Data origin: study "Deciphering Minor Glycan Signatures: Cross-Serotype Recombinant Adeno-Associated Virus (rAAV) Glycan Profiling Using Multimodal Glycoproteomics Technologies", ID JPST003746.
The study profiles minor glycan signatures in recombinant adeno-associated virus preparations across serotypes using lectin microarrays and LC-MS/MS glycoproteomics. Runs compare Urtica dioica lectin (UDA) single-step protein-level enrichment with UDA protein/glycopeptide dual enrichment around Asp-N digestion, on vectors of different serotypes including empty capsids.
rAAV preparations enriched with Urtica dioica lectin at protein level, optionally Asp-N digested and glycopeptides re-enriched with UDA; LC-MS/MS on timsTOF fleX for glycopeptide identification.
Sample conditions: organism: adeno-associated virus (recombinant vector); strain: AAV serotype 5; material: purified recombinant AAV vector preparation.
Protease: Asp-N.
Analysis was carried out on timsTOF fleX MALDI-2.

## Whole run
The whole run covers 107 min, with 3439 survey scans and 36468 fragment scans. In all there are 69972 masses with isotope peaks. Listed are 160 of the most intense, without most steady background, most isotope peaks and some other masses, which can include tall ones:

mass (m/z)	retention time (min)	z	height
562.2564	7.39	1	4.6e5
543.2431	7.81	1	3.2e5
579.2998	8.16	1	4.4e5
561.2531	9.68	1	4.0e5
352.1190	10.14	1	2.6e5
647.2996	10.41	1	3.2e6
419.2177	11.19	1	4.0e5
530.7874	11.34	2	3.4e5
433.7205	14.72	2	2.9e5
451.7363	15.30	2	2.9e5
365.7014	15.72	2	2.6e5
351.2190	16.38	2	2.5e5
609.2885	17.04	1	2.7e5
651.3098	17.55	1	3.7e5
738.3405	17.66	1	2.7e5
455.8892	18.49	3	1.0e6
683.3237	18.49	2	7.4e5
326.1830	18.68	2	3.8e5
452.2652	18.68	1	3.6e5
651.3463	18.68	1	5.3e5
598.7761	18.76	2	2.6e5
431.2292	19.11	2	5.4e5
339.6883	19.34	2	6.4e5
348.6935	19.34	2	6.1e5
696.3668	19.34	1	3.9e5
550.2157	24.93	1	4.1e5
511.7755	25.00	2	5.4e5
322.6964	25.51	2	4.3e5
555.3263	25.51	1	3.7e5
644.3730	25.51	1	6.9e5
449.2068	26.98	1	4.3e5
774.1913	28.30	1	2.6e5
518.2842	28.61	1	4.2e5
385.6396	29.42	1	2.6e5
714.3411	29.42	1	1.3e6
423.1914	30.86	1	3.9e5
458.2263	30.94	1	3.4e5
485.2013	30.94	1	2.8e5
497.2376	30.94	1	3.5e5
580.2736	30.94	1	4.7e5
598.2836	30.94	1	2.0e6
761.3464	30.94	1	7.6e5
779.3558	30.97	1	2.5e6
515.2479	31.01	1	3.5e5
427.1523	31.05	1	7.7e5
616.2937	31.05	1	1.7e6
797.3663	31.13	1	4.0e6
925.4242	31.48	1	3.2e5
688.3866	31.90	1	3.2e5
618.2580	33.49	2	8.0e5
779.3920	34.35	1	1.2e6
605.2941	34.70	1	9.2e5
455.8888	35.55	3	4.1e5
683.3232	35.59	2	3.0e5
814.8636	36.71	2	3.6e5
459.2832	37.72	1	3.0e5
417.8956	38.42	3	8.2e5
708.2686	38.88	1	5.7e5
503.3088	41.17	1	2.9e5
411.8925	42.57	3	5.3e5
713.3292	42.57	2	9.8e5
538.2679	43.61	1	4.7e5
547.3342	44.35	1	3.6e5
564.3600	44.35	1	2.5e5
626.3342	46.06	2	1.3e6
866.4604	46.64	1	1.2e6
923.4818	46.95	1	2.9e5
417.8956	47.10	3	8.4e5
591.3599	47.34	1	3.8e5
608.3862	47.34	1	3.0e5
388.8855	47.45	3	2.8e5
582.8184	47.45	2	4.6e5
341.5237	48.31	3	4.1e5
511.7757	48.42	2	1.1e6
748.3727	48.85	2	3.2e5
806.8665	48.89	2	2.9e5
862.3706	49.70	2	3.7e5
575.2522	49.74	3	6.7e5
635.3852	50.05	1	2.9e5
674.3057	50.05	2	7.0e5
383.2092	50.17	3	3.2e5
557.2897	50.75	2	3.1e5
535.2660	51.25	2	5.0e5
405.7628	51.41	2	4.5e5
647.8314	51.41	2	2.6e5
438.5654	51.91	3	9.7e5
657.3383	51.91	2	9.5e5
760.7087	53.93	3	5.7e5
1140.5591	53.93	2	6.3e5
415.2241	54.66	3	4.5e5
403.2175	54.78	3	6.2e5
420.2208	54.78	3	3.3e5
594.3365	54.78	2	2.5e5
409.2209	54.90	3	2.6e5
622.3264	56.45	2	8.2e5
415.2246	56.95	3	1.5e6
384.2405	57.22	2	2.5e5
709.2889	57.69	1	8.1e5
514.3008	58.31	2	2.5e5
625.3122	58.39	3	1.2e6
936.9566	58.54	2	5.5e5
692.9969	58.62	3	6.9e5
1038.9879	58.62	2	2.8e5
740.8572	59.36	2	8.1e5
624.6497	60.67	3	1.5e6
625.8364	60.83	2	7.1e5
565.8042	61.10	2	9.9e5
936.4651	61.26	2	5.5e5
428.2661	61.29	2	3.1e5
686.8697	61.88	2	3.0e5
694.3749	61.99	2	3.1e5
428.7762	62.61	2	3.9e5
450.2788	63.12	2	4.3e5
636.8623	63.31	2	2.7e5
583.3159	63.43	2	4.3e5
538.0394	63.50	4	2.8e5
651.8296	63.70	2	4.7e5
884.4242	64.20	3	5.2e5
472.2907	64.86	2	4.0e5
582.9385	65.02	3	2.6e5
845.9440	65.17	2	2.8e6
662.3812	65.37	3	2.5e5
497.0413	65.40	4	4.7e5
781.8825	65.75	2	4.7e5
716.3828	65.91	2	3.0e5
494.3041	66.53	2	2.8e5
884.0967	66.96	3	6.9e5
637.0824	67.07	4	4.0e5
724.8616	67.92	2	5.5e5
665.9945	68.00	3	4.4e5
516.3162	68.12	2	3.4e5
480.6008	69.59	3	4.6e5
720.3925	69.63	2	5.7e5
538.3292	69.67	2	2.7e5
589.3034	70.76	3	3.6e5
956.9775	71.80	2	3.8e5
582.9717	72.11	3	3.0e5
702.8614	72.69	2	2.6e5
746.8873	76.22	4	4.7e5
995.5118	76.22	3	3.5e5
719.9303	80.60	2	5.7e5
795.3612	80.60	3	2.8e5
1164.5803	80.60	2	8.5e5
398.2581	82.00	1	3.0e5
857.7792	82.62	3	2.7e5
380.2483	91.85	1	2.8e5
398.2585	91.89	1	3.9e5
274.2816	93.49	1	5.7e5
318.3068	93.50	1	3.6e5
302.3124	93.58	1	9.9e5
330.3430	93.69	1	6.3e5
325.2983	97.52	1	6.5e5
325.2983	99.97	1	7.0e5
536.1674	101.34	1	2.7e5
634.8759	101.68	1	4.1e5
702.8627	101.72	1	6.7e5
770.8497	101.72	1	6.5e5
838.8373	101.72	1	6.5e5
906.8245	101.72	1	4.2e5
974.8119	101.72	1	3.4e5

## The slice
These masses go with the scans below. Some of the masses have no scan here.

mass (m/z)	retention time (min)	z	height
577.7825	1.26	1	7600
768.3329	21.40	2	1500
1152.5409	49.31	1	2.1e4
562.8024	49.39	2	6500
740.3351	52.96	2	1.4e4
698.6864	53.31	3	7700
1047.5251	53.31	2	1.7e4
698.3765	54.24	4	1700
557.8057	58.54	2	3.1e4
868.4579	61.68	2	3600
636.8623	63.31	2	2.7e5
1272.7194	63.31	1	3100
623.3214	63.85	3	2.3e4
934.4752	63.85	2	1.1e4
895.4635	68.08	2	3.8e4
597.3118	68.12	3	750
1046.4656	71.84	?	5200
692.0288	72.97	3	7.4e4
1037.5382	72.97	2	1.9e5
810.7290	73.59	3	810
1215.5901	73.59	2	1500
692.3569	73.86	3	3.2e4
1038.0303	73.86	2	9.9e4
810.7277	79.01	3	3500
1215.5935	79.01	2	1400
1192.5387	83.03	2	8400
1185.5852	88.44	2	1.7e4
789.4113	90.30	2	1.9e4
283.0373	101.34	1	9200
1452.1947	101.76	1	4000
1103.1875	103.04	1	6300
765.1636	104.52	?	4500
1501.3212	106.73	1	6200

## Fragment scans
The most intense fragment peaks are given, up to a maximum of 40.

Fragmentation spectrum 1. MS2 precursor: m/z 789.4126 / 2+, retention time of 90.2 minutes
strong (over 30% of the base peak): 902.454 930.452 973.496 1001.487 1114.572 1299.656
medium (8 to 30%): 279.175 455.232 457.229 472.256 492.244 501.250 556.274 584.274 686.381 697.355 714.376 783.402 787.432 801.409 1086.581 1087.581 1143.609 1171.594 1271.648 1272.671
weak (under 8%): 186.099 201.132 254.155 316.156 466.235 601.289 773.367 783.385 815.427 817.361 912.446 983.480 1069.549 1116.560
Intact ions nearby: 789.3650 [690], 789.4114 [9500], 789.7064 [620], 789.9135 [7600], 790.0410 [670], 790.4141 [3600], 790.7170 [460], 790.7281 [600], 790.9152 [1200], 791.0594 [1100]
Peak annotations:
| m/z | ion |
|---|---|
| 279.175 | y2 |
| 472.256 | b4 |
| 601.289 | b5 |
| 714.376 | b6 |
| 801.409 | b7 |
| 930.452 | b8 |
| 1001.487 | b9 |
| 501.250 | b9^2 |
| 1114.572 | b10 |
| 1171.594 | b11 |
| 1299.656 | b12 |
| 455.232 | b4-17 |
| 584.274 | b5-17 |
| 697.355 | b6-17 |
| 783.402 | b7-18 |
| 912.446 | b8-18 |
| 983.480 | b9-18 |
| 492.244 | b9-18^2 |
| 686.381 | a6 |
| 902.454 | a8 |
| 973.496 | a9 |
| 1086.581 | a10 |
| 1087.581 | a10 13C |
Putative peptide: DLSRELSEALGQIF (high)

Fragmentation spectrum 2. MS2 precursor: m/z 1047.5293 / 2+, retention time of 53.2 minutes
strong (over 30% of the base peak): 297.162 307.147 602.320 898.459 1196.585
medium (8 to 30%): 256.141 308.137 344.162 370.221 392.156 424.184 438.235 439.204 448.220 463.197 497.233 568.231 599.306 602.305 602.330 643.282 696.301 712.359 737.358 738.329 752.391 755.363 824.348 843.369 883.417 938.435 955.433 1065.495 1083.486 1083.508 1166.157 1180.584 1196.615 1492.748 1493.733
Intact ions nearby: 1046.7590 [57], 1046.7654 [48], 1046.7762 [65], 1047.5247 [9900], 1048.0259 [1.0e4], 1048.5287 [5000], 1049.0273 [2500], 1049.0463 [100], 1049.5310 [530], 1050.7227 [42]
Peak annotations:
| m/z | ion |
|---|---|
| 602.320 | y7 |
| 898.459 | y10 |
| 955.433 | b10 |
| 1083.508 | b11 |
| 1196.585 | b12 |
| 1492.748 | b15 |
| 712.359 | y8-18 |
| 424.184 | b5-18 |
| 568.231 | b7-18 |
| 696.301 | b8-18 |
| 824.348 | b9-18 |
| 938.435 | b10-17 |
| 1065.495 | b11-18 |
Putative peptide: EAGPSGSQQLQIPAQPASSLGA (low)

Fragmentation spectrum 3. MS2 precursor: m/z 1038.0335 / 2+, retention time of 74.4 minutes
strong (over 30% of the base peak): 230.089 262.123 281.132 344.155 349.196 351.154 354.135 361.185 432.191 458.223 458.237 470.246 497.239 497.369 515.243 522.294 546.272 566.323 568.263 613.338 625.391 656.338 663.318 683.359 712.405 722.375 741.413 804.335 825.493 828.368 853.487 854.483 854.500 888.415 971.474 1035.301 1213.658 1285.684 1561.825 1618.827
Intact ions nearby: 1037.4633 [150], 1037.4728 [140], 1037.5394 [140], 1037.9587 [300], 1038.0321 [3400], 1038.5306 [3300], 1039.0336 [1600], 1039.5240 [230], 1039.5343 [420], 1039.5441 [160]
Peak annotations: -
Putative peptide: unidentified

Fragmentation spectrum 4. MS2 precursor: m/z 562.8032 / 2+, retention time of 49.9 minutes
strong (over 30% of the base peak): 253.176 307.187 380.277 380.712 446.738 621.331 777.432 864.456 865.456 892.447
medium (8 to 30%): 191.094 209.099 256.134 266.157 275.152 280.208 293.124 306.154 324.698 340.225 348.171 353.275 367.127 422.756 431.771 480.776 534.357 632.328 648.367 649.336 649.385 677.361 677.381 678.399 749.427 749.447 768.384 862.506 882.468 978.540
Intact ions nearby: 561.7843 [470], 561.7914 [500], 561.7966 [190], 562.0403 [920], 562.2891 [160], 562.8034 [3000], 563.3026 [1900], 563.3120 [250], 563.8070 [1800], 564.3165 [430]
Peak annotations:
| m/z | ion |
|---|---|
| 768.384 | y6 |
| 892.447 | b7 |
| 446.738 | b7^2 |
| 864.456 | y7-17 |
| 865.456 | y7-17 13C |
Putative peptide: DKIRYESLT (fairly high)

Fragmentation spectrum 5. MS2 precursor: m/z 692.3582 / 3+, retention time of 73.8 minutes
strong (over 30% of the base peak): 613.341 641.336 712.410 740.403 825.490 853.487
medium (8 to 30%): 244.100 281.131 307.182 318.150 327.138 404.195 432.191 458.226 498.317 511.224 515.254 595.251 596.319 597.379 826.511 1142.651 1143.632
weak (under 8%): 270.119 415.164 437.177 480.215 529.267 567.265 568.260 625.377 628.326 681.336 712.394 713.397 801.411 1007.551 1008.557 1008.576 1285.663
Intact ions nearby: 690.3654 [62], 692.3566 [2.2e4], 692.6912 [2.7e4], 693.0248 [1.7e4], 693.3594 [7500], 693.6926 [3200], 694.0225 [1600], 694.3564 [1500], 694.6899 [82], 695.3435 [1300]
Peak annotations:
| m/z | ion |
|---|---|
| 458.226 | y5 |
| 515.254 | y6 |
| 628.326 | y7 |
| 641.336 | b6 |
| 740.403 | b7 |
| 853.487 | b8 |
| 1007.551 | b10 |
| 511.224 | b5-17 |
| 613.341 | a6 |
| 712.410 | a7 |
| 825.490 | a8 |
| 595.251 | internal PGYNY |
| 1008.557 | b10 13C |
Putative peptide: DQARGLVLPGYNYLGPGN[Deamidated]GL (fairly high)

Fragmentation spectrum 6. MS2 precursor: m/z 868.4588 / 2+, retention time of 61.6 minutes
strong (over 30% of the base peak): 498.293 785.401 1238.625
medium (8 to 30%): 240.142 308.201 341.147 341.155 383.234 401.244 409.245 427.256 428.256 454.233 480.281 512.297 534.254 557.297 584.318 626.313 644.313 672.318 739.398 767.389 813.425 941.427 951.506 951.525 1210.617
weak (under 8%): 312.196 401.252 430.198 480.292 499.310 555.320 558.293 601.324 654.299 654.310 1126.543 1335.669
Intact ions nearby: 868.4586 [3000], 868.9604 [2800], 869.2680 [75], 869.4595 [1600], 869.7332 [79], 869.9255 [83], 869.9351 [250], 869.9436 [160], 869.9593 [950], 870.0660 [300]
Peak annotations:
| m/z | ion |
|---|---|
| 401.244 | y4 |
| 498.293 | y5 |
| 951.506 | y9 |
| 672.318 | b6 |
| 785.401 | b7 |
| 1238.625 | b11 |
| 1335.669 | b12 |
| 383.234 | y4-18 |
| 480.281 | y5-18 |
| 654.310 | b6-18 |
| 767.389 | b7-18 |
| 341.147 | internal PEN |
| 409.245 | internal PPLT |
Putative peptide: EVEKDAIPENLPPLTA (fairly high)

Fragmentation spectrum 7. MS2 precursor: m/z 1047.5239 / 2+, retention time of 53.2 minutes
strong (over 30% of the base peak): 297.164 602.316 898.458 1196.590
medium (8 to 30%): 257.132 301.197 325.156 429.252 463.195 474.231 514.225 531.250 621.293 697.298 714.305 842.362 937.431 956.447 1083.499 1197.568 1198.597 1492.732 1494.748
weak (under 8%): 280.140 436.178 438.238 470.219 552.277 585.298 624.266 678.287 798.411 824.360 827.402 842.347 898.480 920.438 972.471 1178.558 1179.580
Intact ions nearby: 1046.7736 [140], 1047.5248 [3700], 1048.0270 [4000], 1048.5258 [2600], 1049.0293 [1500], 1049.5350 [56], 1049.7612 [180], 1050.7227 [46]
Peak annotations:
| m/z | ion |
|---|---|
| 602.316 | y7 |
| 898.458 | y10 |
| 714.305 | b8 |
| 842.362 | b9 |
| 1083.499 | b11 |
| 1196.590 | b12 |
| 1492.732 | b15 |
| 824.360 | b9-18 |
| 937.431 | b10-18 |
| 1178.558 | b12-18 |
| 1179.580 | b12-17 |
| 552.277 | internal PAQPAS |
Putative peptide: EAGPSGSQQLQIPAQPASSLGA (low)

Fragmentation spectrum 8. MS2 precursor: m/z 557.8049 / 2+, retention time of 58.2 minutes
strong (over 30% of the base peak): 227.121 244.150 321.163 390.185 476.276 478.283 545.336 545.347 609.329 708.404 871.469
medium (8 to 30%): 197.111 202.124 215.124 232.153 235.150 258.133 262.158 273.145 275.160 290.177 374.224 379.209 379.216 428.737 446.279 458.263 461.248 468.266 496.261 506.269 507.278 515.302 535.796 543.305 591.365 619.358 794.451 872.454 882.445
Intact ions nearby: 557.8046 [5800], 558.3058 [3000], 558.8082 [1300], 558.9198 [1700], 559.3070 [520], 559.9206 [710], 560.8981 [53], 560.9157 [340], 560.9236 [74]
Peak annotations:
| m/z | ion |
|---|---|
| 496.261 | y4 |
| 609.329 | y5 |
| 708.404 | y6 |
| 871.469 | y7 |
| 506.269 | b4 |
| 619.358 | b5 |
| 390.185 | b3-17 |
| 458.263 | b8-18^2 |
| 379.209 | a3 |
| 591.365 | a5 |
Putative peptide: SRYVLTGRY (high)

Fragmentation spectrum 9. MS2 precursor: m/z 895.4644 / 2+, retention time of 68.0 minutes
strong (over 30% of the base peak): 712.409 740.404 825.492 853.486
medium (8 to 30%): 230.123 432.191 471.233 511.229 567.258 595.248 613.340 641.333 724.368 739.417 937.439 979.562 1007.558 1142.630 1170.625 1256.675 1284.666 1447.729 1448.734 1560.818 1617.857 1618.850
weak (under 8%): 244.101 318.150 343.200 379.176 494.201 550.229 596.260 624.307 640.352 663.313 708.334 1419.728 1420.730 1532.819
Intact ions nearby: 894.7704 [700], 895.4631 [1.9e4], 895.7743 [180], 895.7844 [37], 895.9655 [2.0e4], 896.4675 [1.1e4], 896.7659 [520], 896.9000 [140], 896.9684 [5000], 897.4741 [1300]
Compared with scan 5, this peptide measures about 285.14 Da lighter. The peaks in common include that scan's b6, b7, b8 and b10.
Peak annotations:
| m/z | ion |
|---|---|
| 343.200 | y4 |
| 937.439 | y9 |
| 471.233 | b4 |
| 641.333 | b6 |
| 740.404 | b7 |
| 853.486 | b8 |
| 1007.558 | b10 |
| 1170.625 | b11 |
| 1284.666 | b12 |
| 1447.729 | b13 |
| 724.368 | b13^2 |
| 1560.818 | b14 |
| 511.229 | b5-17 |
| 624.307 | b6-17 |
| 613.340 | a6 |
| 712.409 | a7 |
| 825.492 | a8 |
| 979.562 | a10 |
| 1142.630 | a11 |
| 1256.675 | a12 |
| 1419.728 | a13 |
| 1532.819 | a14 |
| 595.248 | internal PGYNY |
| 708.334 | internal PGYNYL |
| 1420.730 | a13 13C |
| 1448.734 | b13 13C |
Putative peptide: DQARGLVLPGYNYLGPG (high)

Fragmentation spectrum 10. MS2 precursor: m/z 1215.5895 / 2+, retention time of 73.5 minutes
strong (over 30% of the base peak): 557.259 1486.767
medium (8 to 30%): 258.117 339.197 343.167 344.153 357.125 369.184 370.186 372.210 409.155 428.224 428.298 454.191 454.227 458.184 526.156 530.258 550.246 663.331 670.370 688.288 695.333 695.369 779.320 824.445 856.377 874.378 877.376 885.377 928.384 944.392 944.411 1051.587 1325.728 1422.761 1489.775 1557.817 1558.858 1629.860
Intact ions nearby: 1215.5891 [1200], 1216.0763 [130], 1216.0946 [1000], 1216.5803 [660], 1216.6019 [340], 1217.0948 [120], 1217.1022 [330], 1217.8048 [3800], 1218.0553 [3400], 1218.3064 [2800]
Peak annotations:
| m/z | ion |
|---|---|
| 550.246 | y4 |
| 663.331 | y5 |
| 695.369 | y12^2 |
| 1486.767 | y13 |
| 1557.817 | y14 |
| 428.224 | b4 |
| 557.259 | b5 |
| 688.288 | b6 |
| 944.411 | b9 |
| 1325.728 | y12-64 |
Putative peptide: DVNVEMNAAPGVDLTQLLNNM[Oxidation]R (fairly high)

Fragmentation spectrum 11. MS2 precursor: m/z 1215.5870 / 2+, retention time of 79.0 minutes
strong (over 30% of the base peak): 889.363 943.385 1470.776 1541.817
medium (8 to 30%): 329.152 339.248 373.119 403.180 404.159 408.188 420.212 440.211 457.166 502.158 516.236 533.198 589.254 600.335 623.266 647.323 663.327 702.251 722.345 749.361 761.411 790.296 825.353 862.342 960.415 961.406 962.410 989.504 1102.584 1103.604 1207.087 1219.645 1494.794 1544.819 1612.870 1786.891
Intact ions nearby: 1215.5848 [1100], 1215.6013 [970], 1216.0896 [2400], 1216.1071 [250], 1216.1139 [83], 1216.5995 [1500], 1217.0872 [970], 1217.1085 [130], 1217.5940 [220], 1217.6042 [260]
Peak annotations:
| m/z | ion |
|---|---|
| 647.323 | y5 |
| 989.504 | y8 |
| 1102.584 | y9 |
| 1470.776 | y13 |
| 1541.817 | y14 |
| 1612.870 | y15 |
| 329.152 | b3 |
| 889.363 | b8 |
| 960.415 | b9 |
| 403.180 | y3-17 |
| 516.236 | y4-18 |
| 943.385 | b9-17 |
| 1207.087 | prec-17^2 |
| 404.159 | internal M[Oxidation]NAA |
Putative peptide: DVNVEM[Oxidation]NAAPGVDLTQLLNNMR (fairly high)

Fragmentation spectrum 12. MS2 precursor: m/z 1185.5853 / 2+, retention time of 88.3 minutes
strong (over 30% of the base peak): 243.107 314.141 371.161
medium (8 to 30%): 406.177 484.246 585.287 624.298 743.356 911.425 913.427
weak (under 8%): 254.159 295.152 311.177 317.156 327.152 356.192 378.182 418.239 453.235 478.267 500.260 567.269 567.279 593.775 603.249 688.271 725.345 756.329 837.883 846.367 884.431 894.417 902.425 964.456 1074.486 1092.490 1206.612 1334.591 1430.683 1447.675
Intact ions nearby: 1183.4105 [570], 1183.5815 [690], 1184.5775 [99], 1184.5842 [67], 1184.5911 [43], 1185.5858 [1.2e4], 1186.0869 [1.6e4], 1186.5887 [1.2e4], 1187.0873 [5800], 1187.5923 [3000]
Peak annotations: -
Putative peptide: no confident match

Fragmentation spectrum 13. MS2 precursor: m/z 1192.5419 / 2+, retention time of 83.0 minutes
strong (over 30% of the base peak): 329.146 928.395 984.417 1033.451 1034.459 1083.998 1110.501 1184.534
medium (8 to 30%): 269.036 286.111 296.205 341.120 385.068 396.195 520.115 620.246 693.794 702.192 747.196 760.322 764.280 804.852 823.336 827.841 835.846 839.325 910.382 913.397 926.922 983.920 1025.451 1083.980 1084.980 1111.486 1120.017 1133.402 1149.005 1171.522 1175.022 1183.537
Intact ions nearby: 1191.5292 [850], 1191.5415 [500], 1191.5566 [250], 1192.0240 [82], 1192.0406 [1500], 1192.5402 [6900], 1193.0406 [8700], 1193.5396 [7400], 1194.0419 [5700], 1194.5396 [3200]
Peak annotations: -
Putative peptide: no confident match

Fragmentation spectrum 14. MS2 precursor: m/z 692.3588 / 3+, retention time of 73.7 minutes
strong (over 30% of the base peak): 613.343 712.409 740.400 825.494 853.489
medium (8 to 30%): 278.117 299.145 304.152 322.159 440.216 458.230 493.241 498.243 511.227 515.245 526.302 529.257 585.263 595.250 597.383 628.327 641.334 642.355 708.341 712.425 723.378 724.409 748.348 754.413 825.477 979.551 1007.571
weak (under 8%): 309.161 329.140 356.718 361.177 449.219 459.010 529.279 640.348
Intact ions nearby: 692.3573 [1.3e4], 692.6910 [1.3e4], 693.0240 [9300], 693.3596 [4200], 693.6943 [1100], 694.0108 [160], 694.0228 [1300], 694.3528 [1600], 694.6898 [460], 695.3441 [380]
Same precursor as scan 5 and at about the same time. The peaks in common include scan 5's b6, b7, b8, b10, y5, y6 and y7.
Peak annotations:
| m/z | ion |
|---|---|
| 304.152 | y3 |
| 361.177 | y4 |
| 458.230 | y5 |
| 515.245 | y6 |
| 628.327 | y7 |
| 641.334 | b6 |
| 740.400 | b7 |
| 853.489 | b8 |
| 1007.571 | b10 |
| 511.227 | b5-17 |
| 723.378 | b7-17 |
| 613.343 | a6 |
| 712.409 | a7 |
| 825.494 | a8 |
| 595.250 | internal PGYNY |
Putative peptide: DQARGLVLPGYNYLGPGN[Deamidated]GL (fairly high)

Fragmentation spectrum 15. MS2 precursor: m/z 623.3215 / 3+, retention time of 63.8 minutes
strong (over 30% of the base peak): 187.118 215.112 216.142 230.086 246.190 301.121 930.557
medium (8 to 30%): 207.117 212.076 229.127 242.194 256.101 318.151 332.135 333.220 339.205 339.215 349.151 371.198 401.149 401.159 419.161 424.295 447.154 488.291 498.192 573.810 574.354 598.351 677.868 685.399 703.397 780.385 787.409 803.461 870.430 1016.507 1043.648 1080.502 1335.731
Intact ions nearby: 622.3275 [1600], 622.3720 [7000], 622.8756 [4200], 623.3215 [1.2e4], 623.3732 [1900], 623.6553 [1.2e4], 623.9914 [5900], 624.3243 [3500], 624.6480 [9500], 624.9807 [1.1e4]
Peak annotations:
| m/z | ion |
|---|---|
| 574.354 | y5 |
| 703.397 | y6 |
| 930.557 | y8 |
| 1043.648 | y9 |
| 1335.731 | y11-18 |
Putative peptide: DVDNAYM[Oxidation]IKVELQSKV (fairly high)

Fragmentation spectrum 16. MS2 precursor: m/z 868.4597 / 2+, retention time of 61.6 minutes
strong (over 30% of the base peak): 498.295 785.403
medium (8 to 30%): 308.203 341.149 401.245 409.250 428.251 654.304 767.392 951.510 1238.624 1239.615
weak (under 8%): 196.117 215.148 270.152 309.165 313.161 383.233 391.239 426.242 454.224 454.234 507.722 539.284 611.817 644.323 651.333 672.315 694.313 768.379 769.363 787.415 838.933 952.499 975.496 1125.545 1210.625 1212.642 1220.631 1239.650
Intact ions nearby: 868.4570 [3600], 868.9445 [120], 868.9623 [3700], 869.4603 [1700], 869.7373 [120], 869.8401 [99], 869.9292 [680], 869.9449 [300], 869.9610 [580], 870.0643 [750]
The same precursor as scan 6 and at about the same time. Recurring here: that scan's b6, b7, b11, y4, y5 and y9.
Peak annotations:
| m/z | ion |
|---|---|
| 401.245 | y4 |
| 498.295 | y5 |
| 951.510 | y9 |
| 672.315 | b6 |
| 785.403 | b7 |
| 1125.545 | b10 |
| 1238.624 | b11 |
| 383.233 | y4-18 |
| 654.304 | b6-18 |
| 767.392 | b7-18 |
| 768.379 | b7-17 |
| 1220.631 | b11-18 |
| 644.323 | a6 |
| 1210.625 | a11 |
| 428.251 | internal KDAI |
Putative peptide: EVEKDAIPENLPPLTA (fairly high)

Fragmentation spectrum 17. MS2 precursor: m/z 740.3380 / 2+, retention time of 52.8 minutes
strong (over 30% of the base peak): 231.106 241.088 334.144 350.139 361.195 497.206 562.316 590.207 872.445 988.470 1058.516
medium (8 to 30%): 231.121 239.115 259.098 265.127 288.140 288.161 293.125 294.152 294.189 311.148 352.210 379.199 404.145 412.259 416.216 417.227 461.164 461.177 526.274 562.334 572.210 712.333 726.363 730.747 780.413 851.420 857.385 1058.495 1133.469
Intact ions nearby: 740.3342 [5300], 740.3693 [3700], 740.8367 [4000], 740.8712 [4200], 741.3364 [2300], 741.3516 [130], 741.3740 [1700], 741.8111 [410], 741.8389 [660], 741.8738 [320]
Peak annotations:
| m/z | ion |
|---|---|
| 562.316 | y5 |
| 872.445 | y7 |
| 1058.516 | y9 |
| 1133.469 | b9 |
| 416.216 | y4-18 |
| 404.145 | b3-18 |
| 461.164 | b4-18 |
| 590.207 | b5-18 |
| 379.199 | internal YKS |
| 497.206 | internal YGEF |
Putative peptide: EEYGEFYKSLTN (fairly high)

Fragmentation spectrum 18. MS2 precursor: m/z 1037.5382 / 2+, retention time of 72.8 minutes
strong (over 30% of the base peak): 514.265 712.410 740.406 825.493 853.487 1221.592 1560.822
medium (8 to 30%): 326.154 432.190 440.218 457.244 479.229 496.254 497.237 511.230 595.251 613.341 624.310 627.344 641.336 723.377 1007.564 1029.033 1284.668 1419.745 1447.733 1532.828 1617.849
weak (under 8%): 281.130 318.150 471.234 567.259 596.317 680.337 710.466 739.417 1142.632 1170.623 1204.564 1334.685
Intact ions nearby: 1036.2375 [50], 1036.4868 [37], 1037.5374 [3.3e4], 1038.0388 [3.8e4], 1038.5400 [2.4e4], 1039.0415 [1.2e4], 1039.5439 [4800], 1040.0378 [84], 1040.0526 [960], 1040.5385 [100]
Against scan 5, the neutral mass is about 0.99 Da lighter. Recurring here: that scan's b6, b7, b8 and b10. Moved by the same mass: scan 5's y5 to 457.244, y6 to 514.265, y7 to 627.344.
Peak annotations:
| m/z | ion |
|---|---|
| 457.244 | y5 |
| 514.265 | y6 |
| 627.344 | y7 |
| 1221.592 | y12 |
| 1334.685 | y13 |
| 471.234 | b4 |
| 641.336 | b6 |
| 740.406 | b7 |
| 853.487 | b8 |
| 1007.564 | b10 |
| 1170.623 | b11 |
| 1284.668 | b12 |
| 1447.733 | b13 |
| 1560.822 | b14 |
| 1617.849 | b15 |
| 440.218 | y5-17 |
| 497.237 | y6-17 |
| 1204.564 | y12-17 |
| 511.230 | b5-17 |
| 624.310 | b6-17 |
| 723.377 | b7-17 |
| 613.341 | a6 |
| 712.410 | a7 |
| 825.493 | a8 |
| 1142.632 | a11 |
| 1419.745 | a13 |
| 1532.828 | a14 |
| 1029.033 | prec-17^2 |
| 432.190 | internal PGYN |
| 595.251 | internal PGYNY |
Putative peptide: DQARGLVLPGYNYLGPGNGL (high)

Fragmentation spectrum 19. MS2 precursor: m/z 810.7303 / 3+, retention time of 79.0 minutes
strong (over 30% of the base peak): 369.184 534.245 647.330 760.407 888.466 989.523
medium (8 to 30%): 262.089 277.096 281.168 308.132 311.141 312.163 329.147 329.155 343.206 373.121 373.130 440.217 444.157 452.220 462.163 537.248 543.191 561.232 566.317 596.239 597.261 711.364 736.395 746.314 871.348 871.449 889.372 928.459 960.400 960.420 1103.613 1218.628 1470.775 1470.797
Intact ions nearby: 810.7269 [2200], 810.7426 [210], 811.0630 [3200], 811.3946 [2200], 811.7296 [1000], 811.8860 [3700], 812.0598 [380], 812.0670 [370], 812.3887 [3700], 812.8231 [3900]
Same neutral mass as scan 11, at another charge and at about the same time. Recurring here: scan 11's b3, b8, b9, y5, y8 and y13.
Peak annotations:
| m/z | ion |
|---|---|
| 534.245 | y4 |
| 647.330 | y5 |
| 760.407 | y6 |
| 888.466 | y7 |
| 989.523 | y8 |
| 1470.775 | y13 |
| 329.147 | b3 |
| 889.372 | b8 |
| 960.400 | b9 |
| 871.449 | y7-17 |
| 928.459 | y17-18^2 |
| 311.141 | b3-18 |
| 871.348 | b8-18 |
| 462.163 | internal EM[Oxidation]NA |
Putative peptide: DVNVEM[Oxidation]NAAPGVDLTQLLNNMR (fairly high)

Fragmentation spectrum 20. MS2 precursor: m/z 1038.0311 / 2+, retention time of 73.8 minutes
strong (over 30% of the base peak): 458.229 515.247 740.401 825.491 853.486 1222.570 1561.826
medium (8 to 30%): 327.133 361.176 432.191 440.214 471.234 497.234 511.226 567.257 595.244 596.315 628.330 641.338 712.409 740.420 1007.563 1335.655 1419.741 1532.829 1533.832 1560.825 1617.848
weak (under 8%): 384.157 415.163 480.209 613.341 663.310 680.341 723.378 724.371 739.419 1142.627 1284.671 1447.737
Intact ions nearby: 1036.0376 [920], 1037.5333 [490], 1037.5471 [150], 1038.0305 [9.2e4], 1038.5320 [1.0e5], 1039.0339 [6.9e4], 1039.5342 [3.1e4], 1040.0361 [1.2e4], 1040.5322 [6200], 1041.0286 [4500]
The same neutral mass as scan 5, at another charge and at about the same time. The peaks in common include scan 5's b6, b7, b8, b10, y5, y6 and y7.
Peak annotations:
| m/z | ion |
|---|---|
| 361.176 | y4 |
| 458.229 | y5 |
| 515.247 | y6 |
| 628.330 | y7 |
| 1222.570 | y12 |
| 1335.655 | y13 |
| 471.234 | b4 |
| 641.338 | b6 |
| 740.401 | b7 |
| 853.486 | b8 |
| 1007.563 | b10 |
| 1284.671 | b12 |
| 1447.737 | b13 |
| 724.371 | b13^2 |
| 1560.825 | b14 |
| 1617.848 | b15 |
| 511.226 | b5-17 |
| 723.378 | b7-17 |
| 613.341 | a6 |
| 712.409 | a7 |
| 825.491 | a8 |
| 1419.741 | a13 |
| 1532.829 | a14 |
| 327.133 | internal GPGN[Deamidated] |
| 432.191 | internal PGYN |
| 1533.832 | a14 13C |
| 1561.826 | b14 13C |
Putative peptide: DQARGLVLPGYNYLGPGN[Deamidated]GL (fairly high)

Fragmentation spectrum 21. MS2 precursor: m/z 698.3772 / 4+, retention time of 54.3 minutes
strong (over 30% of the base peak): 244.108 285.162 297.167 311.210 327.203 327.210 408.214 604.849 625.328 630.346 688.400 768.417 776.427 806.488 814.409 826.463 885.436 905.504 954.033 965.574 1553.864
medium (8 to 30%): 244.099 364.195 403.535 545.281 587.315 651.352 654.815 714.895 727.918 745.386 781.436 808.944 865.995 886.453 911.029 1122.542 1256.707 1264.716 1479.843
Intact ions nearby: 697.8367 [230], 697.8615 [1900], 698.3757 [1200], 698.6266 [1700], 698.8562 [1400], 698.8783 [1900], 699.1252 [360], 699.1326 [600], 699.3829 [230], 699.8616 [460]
Peak annotations:
| m/z | ion |
|---|---|
| 727.918 | y14^2 |
| 776.427 | y15^2 |
| 814.409 | b8 |
| 885.436 | b9 |
| 1122.542 | b12-18 |
Putative peptide: DQTKAQAAAPASVPAQAPKRTQAPTKAS (low)

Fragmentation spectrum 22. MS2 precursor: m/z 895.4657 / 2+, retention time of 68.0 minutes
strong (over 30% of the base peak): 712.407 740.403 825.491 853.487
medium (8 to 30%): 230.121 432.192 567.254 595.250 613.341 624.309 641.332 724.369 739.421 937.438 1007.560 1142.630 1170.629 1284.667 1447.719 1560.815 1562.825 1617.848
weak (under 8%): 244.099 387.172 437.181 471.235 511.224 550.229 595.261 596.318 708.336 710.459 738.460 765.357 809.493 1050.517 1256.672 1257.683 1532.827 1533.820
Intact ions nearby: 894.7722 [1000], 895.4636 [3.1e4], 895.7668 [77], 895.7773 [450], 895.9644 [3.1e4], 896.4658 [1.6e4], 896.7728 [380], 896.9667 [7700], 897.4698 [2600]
Same precursor as scan 9 and at about the same time. The peaks in common include that scan's b8, b10, b11, b12, b13, b13^2, b14 and y9.
Peak annotations:
| m/z | ion |
|---|---|
| 937.438 | y9 |
| 1050.517 | y10 |
| 471.235 | b4 |
| 641.332 | b6 |
| 740.403 | b7 |
| 853.487 | b8 |
| 1007.560 | b10 |
| 1170.629 | b11 |
| 1284.667 | b12 |
| 1447.719 | b13 |
| 724.369 | b13^2 |
| 1560.815 | b14 |
| 1617.848 | b15 |
| 511.224 | b5-17 |
| 624.309 | b6-17 |
| 613.341 | a6 |
| 712.407 | a7 |
| 825.491 | a8 |
| 1142.630 | a11 |
| 1256.672 | a12 |
| 1532.827 | a14 |
| 595.250 | internal PGYNY |
| 708.336 | internal PGYNYL |
| 1257.683 | a12 13C |
| 1533.820 | a14 13C |
Putative peptide: DQARGLVLPGYNYLGPG (high)

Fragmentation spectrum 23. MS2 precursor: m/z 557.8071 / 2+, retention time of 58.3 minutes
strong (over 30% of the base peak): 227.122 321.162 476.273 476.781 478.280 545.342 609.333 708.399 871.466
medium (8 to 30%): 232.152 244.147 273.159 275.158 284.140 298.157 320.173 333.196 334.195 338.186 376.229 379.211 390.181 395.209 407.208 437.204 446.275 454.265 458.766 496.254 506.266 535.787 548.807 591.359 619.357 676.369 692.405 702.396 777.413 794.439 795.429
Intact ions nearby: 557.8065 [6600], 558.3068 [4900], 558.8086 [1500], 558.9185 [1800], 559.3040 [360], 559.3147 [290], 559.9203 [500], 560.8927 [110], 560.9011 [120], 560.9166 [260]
Same precursor as scan 8 and at about the same time. The peaks in common include scan 8's b4, b5, y4, y5, y6 and y7.
Peak annotations:
| m/z | ion |
|---|---|
| 338.186 | y2 |
| 395.209 | y3 |
| 496.254 | y4 |
| 609.333 | y5 |
| 708.399 | y6 |
| 871.466 | y7 |
| 407.208 | b3 |
| 506.266 | b4 |
| 619.357 | b5 |
| 777.413 | b7 |
| 320.173 | y2-18 |
| 390.181 | b3-17 |
| 702.396 | b6-18 |
| 379.211 | a3 |
| 478.280 | a4 |
| 591.359 | a5 |
| 548.807 | prec-18^2 |
Putative peptide: SRYVLTGRY (high)

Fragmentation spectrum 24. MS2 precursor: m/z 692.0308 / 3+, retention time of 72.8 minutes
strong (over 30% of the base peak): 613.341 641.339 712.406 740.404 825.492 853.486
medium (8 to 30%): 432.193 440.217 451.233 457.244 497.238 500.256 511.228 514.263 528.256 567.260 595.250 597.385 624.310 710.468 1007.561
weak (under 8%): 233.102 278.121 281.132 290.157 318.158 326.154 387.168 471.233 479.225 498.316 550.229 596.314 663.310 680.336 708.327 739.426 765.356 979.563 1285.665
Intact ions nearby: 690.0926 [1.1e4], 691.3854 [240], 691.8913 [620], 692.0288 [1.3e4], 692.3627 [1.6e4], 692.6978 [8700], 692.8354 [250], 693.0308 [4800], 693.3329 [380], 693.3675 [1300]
The same neutral mass as scan 18, in a different charge state and at about the same time. Recurring here: scan 18's b4, b6, b7, b8, b10, y5 and y6.
Peak annotations:
| m/z | ion |
|---|---|
| 457.244 | y5 |
| 514.263 | y6 |
| 471.233 | b4 |
| 528.256 | b5 |
| 641.339 | b6 |
| 740.404 | b7 |
| 853.486 | b8 |
| 1007.561 | b10 |
| 440.217 | y5-17 |
| 497.238 | y6-17 |
| 511.228 | b5-17 |
| 624.310 | b6-17 |
| 500.256 | a5 |
| 613.341 | a6 |
| 825.492 | a8 |
| 595.250 | internal PGYNY |
Putative peptide: DQARGLVLPGYNYLGPGNGL (fairly high)

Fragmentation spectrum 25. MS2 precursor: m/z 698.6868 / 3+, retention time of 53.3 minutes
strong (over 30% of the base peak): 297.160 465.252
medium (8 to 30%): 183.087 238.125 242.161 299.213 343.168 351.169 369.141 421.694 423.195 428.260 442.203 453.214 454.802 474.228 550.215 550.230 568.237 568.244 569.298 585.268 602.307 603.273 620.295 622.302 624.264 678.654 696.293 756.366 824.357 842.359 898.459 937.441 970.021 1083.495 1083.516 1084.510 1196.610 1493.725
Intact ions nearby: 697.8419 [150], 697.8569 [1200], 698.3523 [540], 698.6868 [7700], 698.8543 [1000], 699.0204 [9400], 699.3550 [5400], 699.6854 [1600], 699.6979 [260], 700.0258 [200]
Peak annotations:
| m/z | ion |
|---|---|
| 602.307 | y7 |
| 898.459 | y10 |
| 842.359 | b9 |
| 1083.516 | b11 |
| 1196.610 | b12 |
| 568.237 | b7-18 |
| 696.293 | b8-18 |
| 824.357 | b9-18 |
| 937.441 | b10-18 |
Putative peptide: EAGPSGSQQLQIPAQPASSLGA (low)

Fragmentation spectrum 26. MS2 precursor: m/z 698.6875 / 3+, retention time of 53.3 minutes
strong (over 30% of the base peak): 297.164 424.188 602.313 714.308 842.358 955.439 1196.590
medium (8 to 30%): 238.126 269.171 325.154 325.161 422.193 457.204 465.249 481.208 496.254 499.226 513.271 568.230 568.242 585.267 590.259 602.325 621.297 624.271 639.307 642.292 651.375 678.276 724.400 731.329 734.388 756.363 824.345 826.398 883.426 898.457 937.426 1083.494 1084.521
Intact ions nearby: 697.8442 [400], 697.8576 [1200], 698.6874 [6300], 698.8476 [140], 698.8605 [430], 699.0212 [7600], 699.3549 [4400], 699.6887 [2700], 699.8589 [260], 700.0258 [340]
Peak annotations:
| m/z | ion |
|---|---|
| 602.313 | y7 |
| 898.457 | y10 |
| 714.308 | b8 |
| 842.358 | b9 |
| 955.439 | b10 |
| 1083.494 | b11 |
| 1196.590 | b12 |
| 424.188 | b5-18 |
| 481.208 | b6-18 |
| 568.242 | b7-18 |
| 824.345 | b9-18 |
| 937.426 | b10-18 |
| 457.204 | internal PSGSQ |
Putative peptide: EAGPSGSQQLQIPAQPASSLGA (fairly high)

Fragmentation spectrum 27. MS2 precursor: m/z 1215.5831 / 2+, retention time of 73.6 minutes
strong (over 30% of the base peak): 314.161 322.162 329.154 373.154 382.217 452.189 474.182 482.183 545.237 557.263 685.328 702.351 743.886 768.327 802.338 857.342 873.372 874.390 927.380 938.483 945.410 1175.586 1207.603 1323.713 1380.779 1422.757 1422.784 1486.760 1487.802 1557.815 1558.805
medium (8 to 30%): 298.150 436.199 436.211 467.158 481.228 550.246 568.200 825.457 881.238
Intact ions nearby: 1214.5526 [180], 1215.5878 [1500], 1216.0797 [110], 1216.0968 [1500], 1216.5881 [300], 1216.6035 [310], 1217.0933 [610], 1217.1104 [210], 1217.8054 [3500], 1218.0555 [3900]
The same precursor as scan 10 and at about the same time. Recurring here: that scan's b5, y4, y13 and y14.
Peak annotations:
| m/z | ion |
|---|---|
| 436.199 | y3 |
| 550.246 | y4 |
| 1486.760 | y13 |
| 743.886 | y13^2 |
| 1557.815 | y14 |
| 557.263 | b5 |
| 802.338 | b7 |
| 873.372 | b8 |
| 927.380 | b9-17 |
| 1558.805 | y14 13C |
Putative peptide: DVNVEMNAAPGVDLTQLLNNM[Oxidation]R (medium)

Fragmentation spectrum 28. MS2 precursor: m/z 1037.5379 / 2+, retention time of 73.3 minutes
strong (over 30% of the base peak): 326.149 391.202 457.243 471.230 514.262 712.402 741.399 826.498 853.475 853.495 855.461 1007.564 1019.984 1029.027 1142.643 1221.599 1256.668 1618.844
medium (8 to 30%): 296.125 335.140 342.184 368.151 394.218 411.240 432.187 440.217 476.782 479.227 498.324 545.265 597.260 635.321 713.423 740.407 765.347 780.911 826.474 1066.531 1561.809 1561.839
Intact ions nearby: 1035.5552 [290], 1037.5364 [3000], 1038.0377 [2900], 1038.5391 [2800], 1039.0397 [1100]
Same precursor as scan 18 and at about the same time. Recurring here: scan 18's b4, b7, b8, b10, y5, y6 and y12.
Peak annotations:
| m/z | ion |
|---|---|
| 457.243 | y5 |
| 514.262 | y6 |
| 1221.599 | y12 |
| 471.230 | b4 |
| 740.407 | b7 |
| 853.495 | b8 |
| 1007.564 | b10 |
| 780.911 | b14^2 |
| 440.217 | y5-17 |
| 1029.027 | prec-17^2 |
| 326.149 | internal GPGN |
| 432.187 | internal PGYN |
Putative peptide: DQARGLVLPGYNYLGPGNGL (fairly high)

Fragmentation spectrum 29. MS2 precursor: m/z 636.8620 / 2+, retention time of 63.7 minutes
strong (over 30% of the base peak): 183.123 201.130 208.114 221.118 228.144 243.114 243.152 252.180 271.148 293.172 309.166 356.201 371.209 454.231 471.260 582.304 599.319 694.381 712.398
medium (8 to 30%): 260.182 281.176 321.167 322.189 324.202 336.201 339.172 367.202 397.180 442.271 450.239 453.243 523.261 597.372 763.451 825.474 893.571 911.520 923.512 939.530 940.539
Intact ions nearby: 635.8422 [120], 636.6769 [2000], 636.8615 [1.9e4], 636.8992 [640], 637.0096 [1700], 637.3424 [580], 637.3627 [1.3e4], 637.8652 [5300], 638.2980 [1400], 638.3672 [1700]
Peak annotations:
| m/z | ion |
|---|---|
| 471.260 | b4 |
| 599.319 | b5 |
| 712.398 | b6 |
| 825.474 | b7 |
| 939.530 | b8 |
| 453.243 | b4-18 |
| 454.231 | b4-17 |
| 694.381 | b6-18 |
| 442.271 | internal LNLT |
| 940.539 | b8 13C |
Putative peptide: DLKNQILNLTT (high)

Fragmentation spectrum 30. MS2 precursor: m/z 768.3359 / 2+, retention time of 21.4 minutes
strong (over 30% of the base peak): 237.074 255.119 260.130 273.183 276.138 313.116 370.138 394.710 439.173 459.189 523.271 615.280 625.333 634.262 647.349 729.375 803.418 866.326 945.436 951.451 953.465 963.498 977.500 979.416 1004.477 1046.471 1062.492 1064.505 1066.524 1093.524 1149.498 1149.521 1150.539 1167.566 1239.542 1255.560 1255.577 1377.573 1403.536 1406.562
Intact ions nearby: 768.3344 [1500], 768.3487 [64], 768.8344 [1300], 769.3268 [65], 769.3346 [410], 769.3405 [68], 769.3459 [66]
Peak annotations: -
Putative peptide: no reliable match

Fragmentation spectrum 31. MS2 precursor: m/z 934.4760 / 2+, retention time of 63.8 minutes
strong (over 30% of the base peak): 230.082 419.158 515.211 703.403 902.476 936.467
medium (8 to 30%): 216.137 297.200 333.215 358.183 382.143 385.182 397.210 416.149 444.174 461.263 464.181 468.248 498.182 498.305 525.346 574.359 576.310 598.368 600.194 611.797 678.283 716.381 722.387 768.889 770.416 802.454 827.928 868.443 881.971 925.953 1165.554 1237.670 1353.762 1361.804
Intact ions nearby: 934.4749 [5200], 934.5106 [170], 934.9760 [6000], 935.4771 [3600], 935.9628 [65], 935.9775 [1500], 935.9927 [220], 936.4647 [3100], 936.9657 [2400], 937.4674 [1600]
Peak annotations:
| m/z | ion |
|---|---|
| 333.215 | y3 |
| 461.263 | y4 |
| 574.359 | y5 |
| 703.403 | y6 |
| 802.454 | y7 |
| 1353.762 | y11 |
| 444.174 | b4 |
| 515.211 | b5 |
| 678.283 | b6 |
| 1165.554 | b10 |
| 868.443 | y15-17^2 |
| 498.182 | b5-17 |
| 902.476 | prec-64^2 |
| 925.953 | prec-17^2 |
| 382.143 | internal AYM[Oxidation] |
| 464.181 | internal DNAY |
Putative peptide: DVDNAYM[Oxidation]IKVELQSKV (high)

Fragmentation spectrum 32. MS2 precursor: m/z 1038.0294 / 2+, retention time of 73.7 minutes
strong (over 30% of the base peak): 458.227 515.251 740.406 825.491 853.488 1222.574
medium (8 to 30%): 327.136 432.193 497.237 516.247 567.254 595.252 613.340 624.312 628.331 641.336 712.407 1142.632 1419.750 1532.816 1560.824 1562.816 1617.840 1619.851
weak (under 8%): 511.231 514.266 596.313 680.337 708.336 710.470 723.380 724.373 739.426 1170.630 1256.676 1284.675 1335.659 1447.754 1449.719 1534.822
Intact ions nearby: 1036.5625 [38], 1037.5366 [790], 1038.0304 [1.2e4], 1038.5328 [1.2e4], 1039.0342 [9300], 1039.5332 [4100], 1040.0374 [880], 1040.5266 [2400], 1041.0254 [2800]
Same precursor as scan 20 and at about the same time. Shared peaks include scan 20's b13^2, b14, b15, y5, y6, y7, y12 and y13.
Peak annotations:
| m/z | ion |
|---|---|
| 458.227 | y5 |
| 515.251 | y6 |
| 628.331 | y7 |
| 1222.574 | y12 |
| 1335.659 | y13 |
| 641.336 | b6 |
| 740.406 | b7 |
| 853.488 | b8 |
| 1170.630 | b11 |
| 1284.675 | b12 |
| 1447.754 | b13 |
| 724.373 | b13^2 |
| 1560.824 | b14 |
| 1617.840 | b15 |
| 511.231 | b5-17 |
| 624.312 | b6-17 |
| 723.380 | b7-17 |
| 613.340 | a6 |
| 712.407 | a7 |
| 825.491 | a8 |
| 1142.632 | a11 |
| 1256.676 | a12 |
| 1419.750 | a13 |
| 1532.816 | a14 |
| 595.252 | internal PGYNY |
| 708.336 | internal PGYNYL |
Putative peptide: DQARGLVLPGYNYLGPGN[Deamidated]GL (fairly high)

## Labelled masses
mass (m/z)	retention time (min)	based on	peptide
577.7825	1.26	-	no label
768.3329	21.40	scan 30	no label
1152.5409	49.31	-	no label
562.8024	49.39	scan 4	DKIRYESLT
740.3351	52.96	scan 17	EEYGEFYKSLTN
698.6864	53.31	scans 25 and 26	EAGPSGSQQLQIPAQPASSLGA
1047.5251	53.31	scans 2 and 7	EAGPSGSQQLQIPAQPASSLGA (uncertain)
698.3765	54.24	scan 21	DQTKAQAAAPASVPAQAPKRTQAPTKAS (uncertain)
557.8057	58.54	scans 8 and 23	SRYVLTGRY
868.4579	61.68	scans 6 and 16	EVEKDAIPENLPPLTA
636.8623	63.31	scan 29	DLKNQILNLTT
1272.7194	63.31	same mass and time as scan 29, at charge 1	DLKNQILNLTT
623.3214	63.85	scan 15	DVDNAYM[Oxidation]IKVELQSKV
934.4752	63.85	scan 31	DVDNAYM[Oxidation]IKVELQSKV
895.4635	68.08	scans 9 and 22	DQARGLVLPGYNYLGPG
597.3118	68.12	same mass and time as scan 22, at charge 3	DQARGLVLPGYNYLGPG
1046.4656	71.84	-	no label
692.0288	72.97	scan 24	DQARGLVLPGYNYLGPGNGL
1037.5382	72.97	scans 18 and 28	DQARGLVLPGYNYLGPGNGL
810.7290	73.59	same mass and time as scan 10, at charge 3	DVNVEMNAAPGVDLTQLLNNM[Oxidation]R
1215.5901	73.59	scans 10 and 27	DVNVEMNAAPGVDLTQLLNNM[Oxidation]R
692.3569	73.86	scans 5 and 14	DQARGLVLPGYNYLGPGN[Deamidated]GL
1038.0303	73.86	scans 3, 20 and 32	DQARGLVLPGYNYLGPGN[Deamidated]GL
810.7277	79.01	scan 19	DVNVEM[Oxidation]NAAPGVDLTQLLNNMR
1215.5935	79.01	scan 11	DVNVEM[Oxidation]NAAPGVDLTQLLNNMR
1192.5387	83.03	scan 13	no label
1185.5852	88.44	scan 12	no label
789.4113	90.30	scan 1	DLSRELSEALGQIF
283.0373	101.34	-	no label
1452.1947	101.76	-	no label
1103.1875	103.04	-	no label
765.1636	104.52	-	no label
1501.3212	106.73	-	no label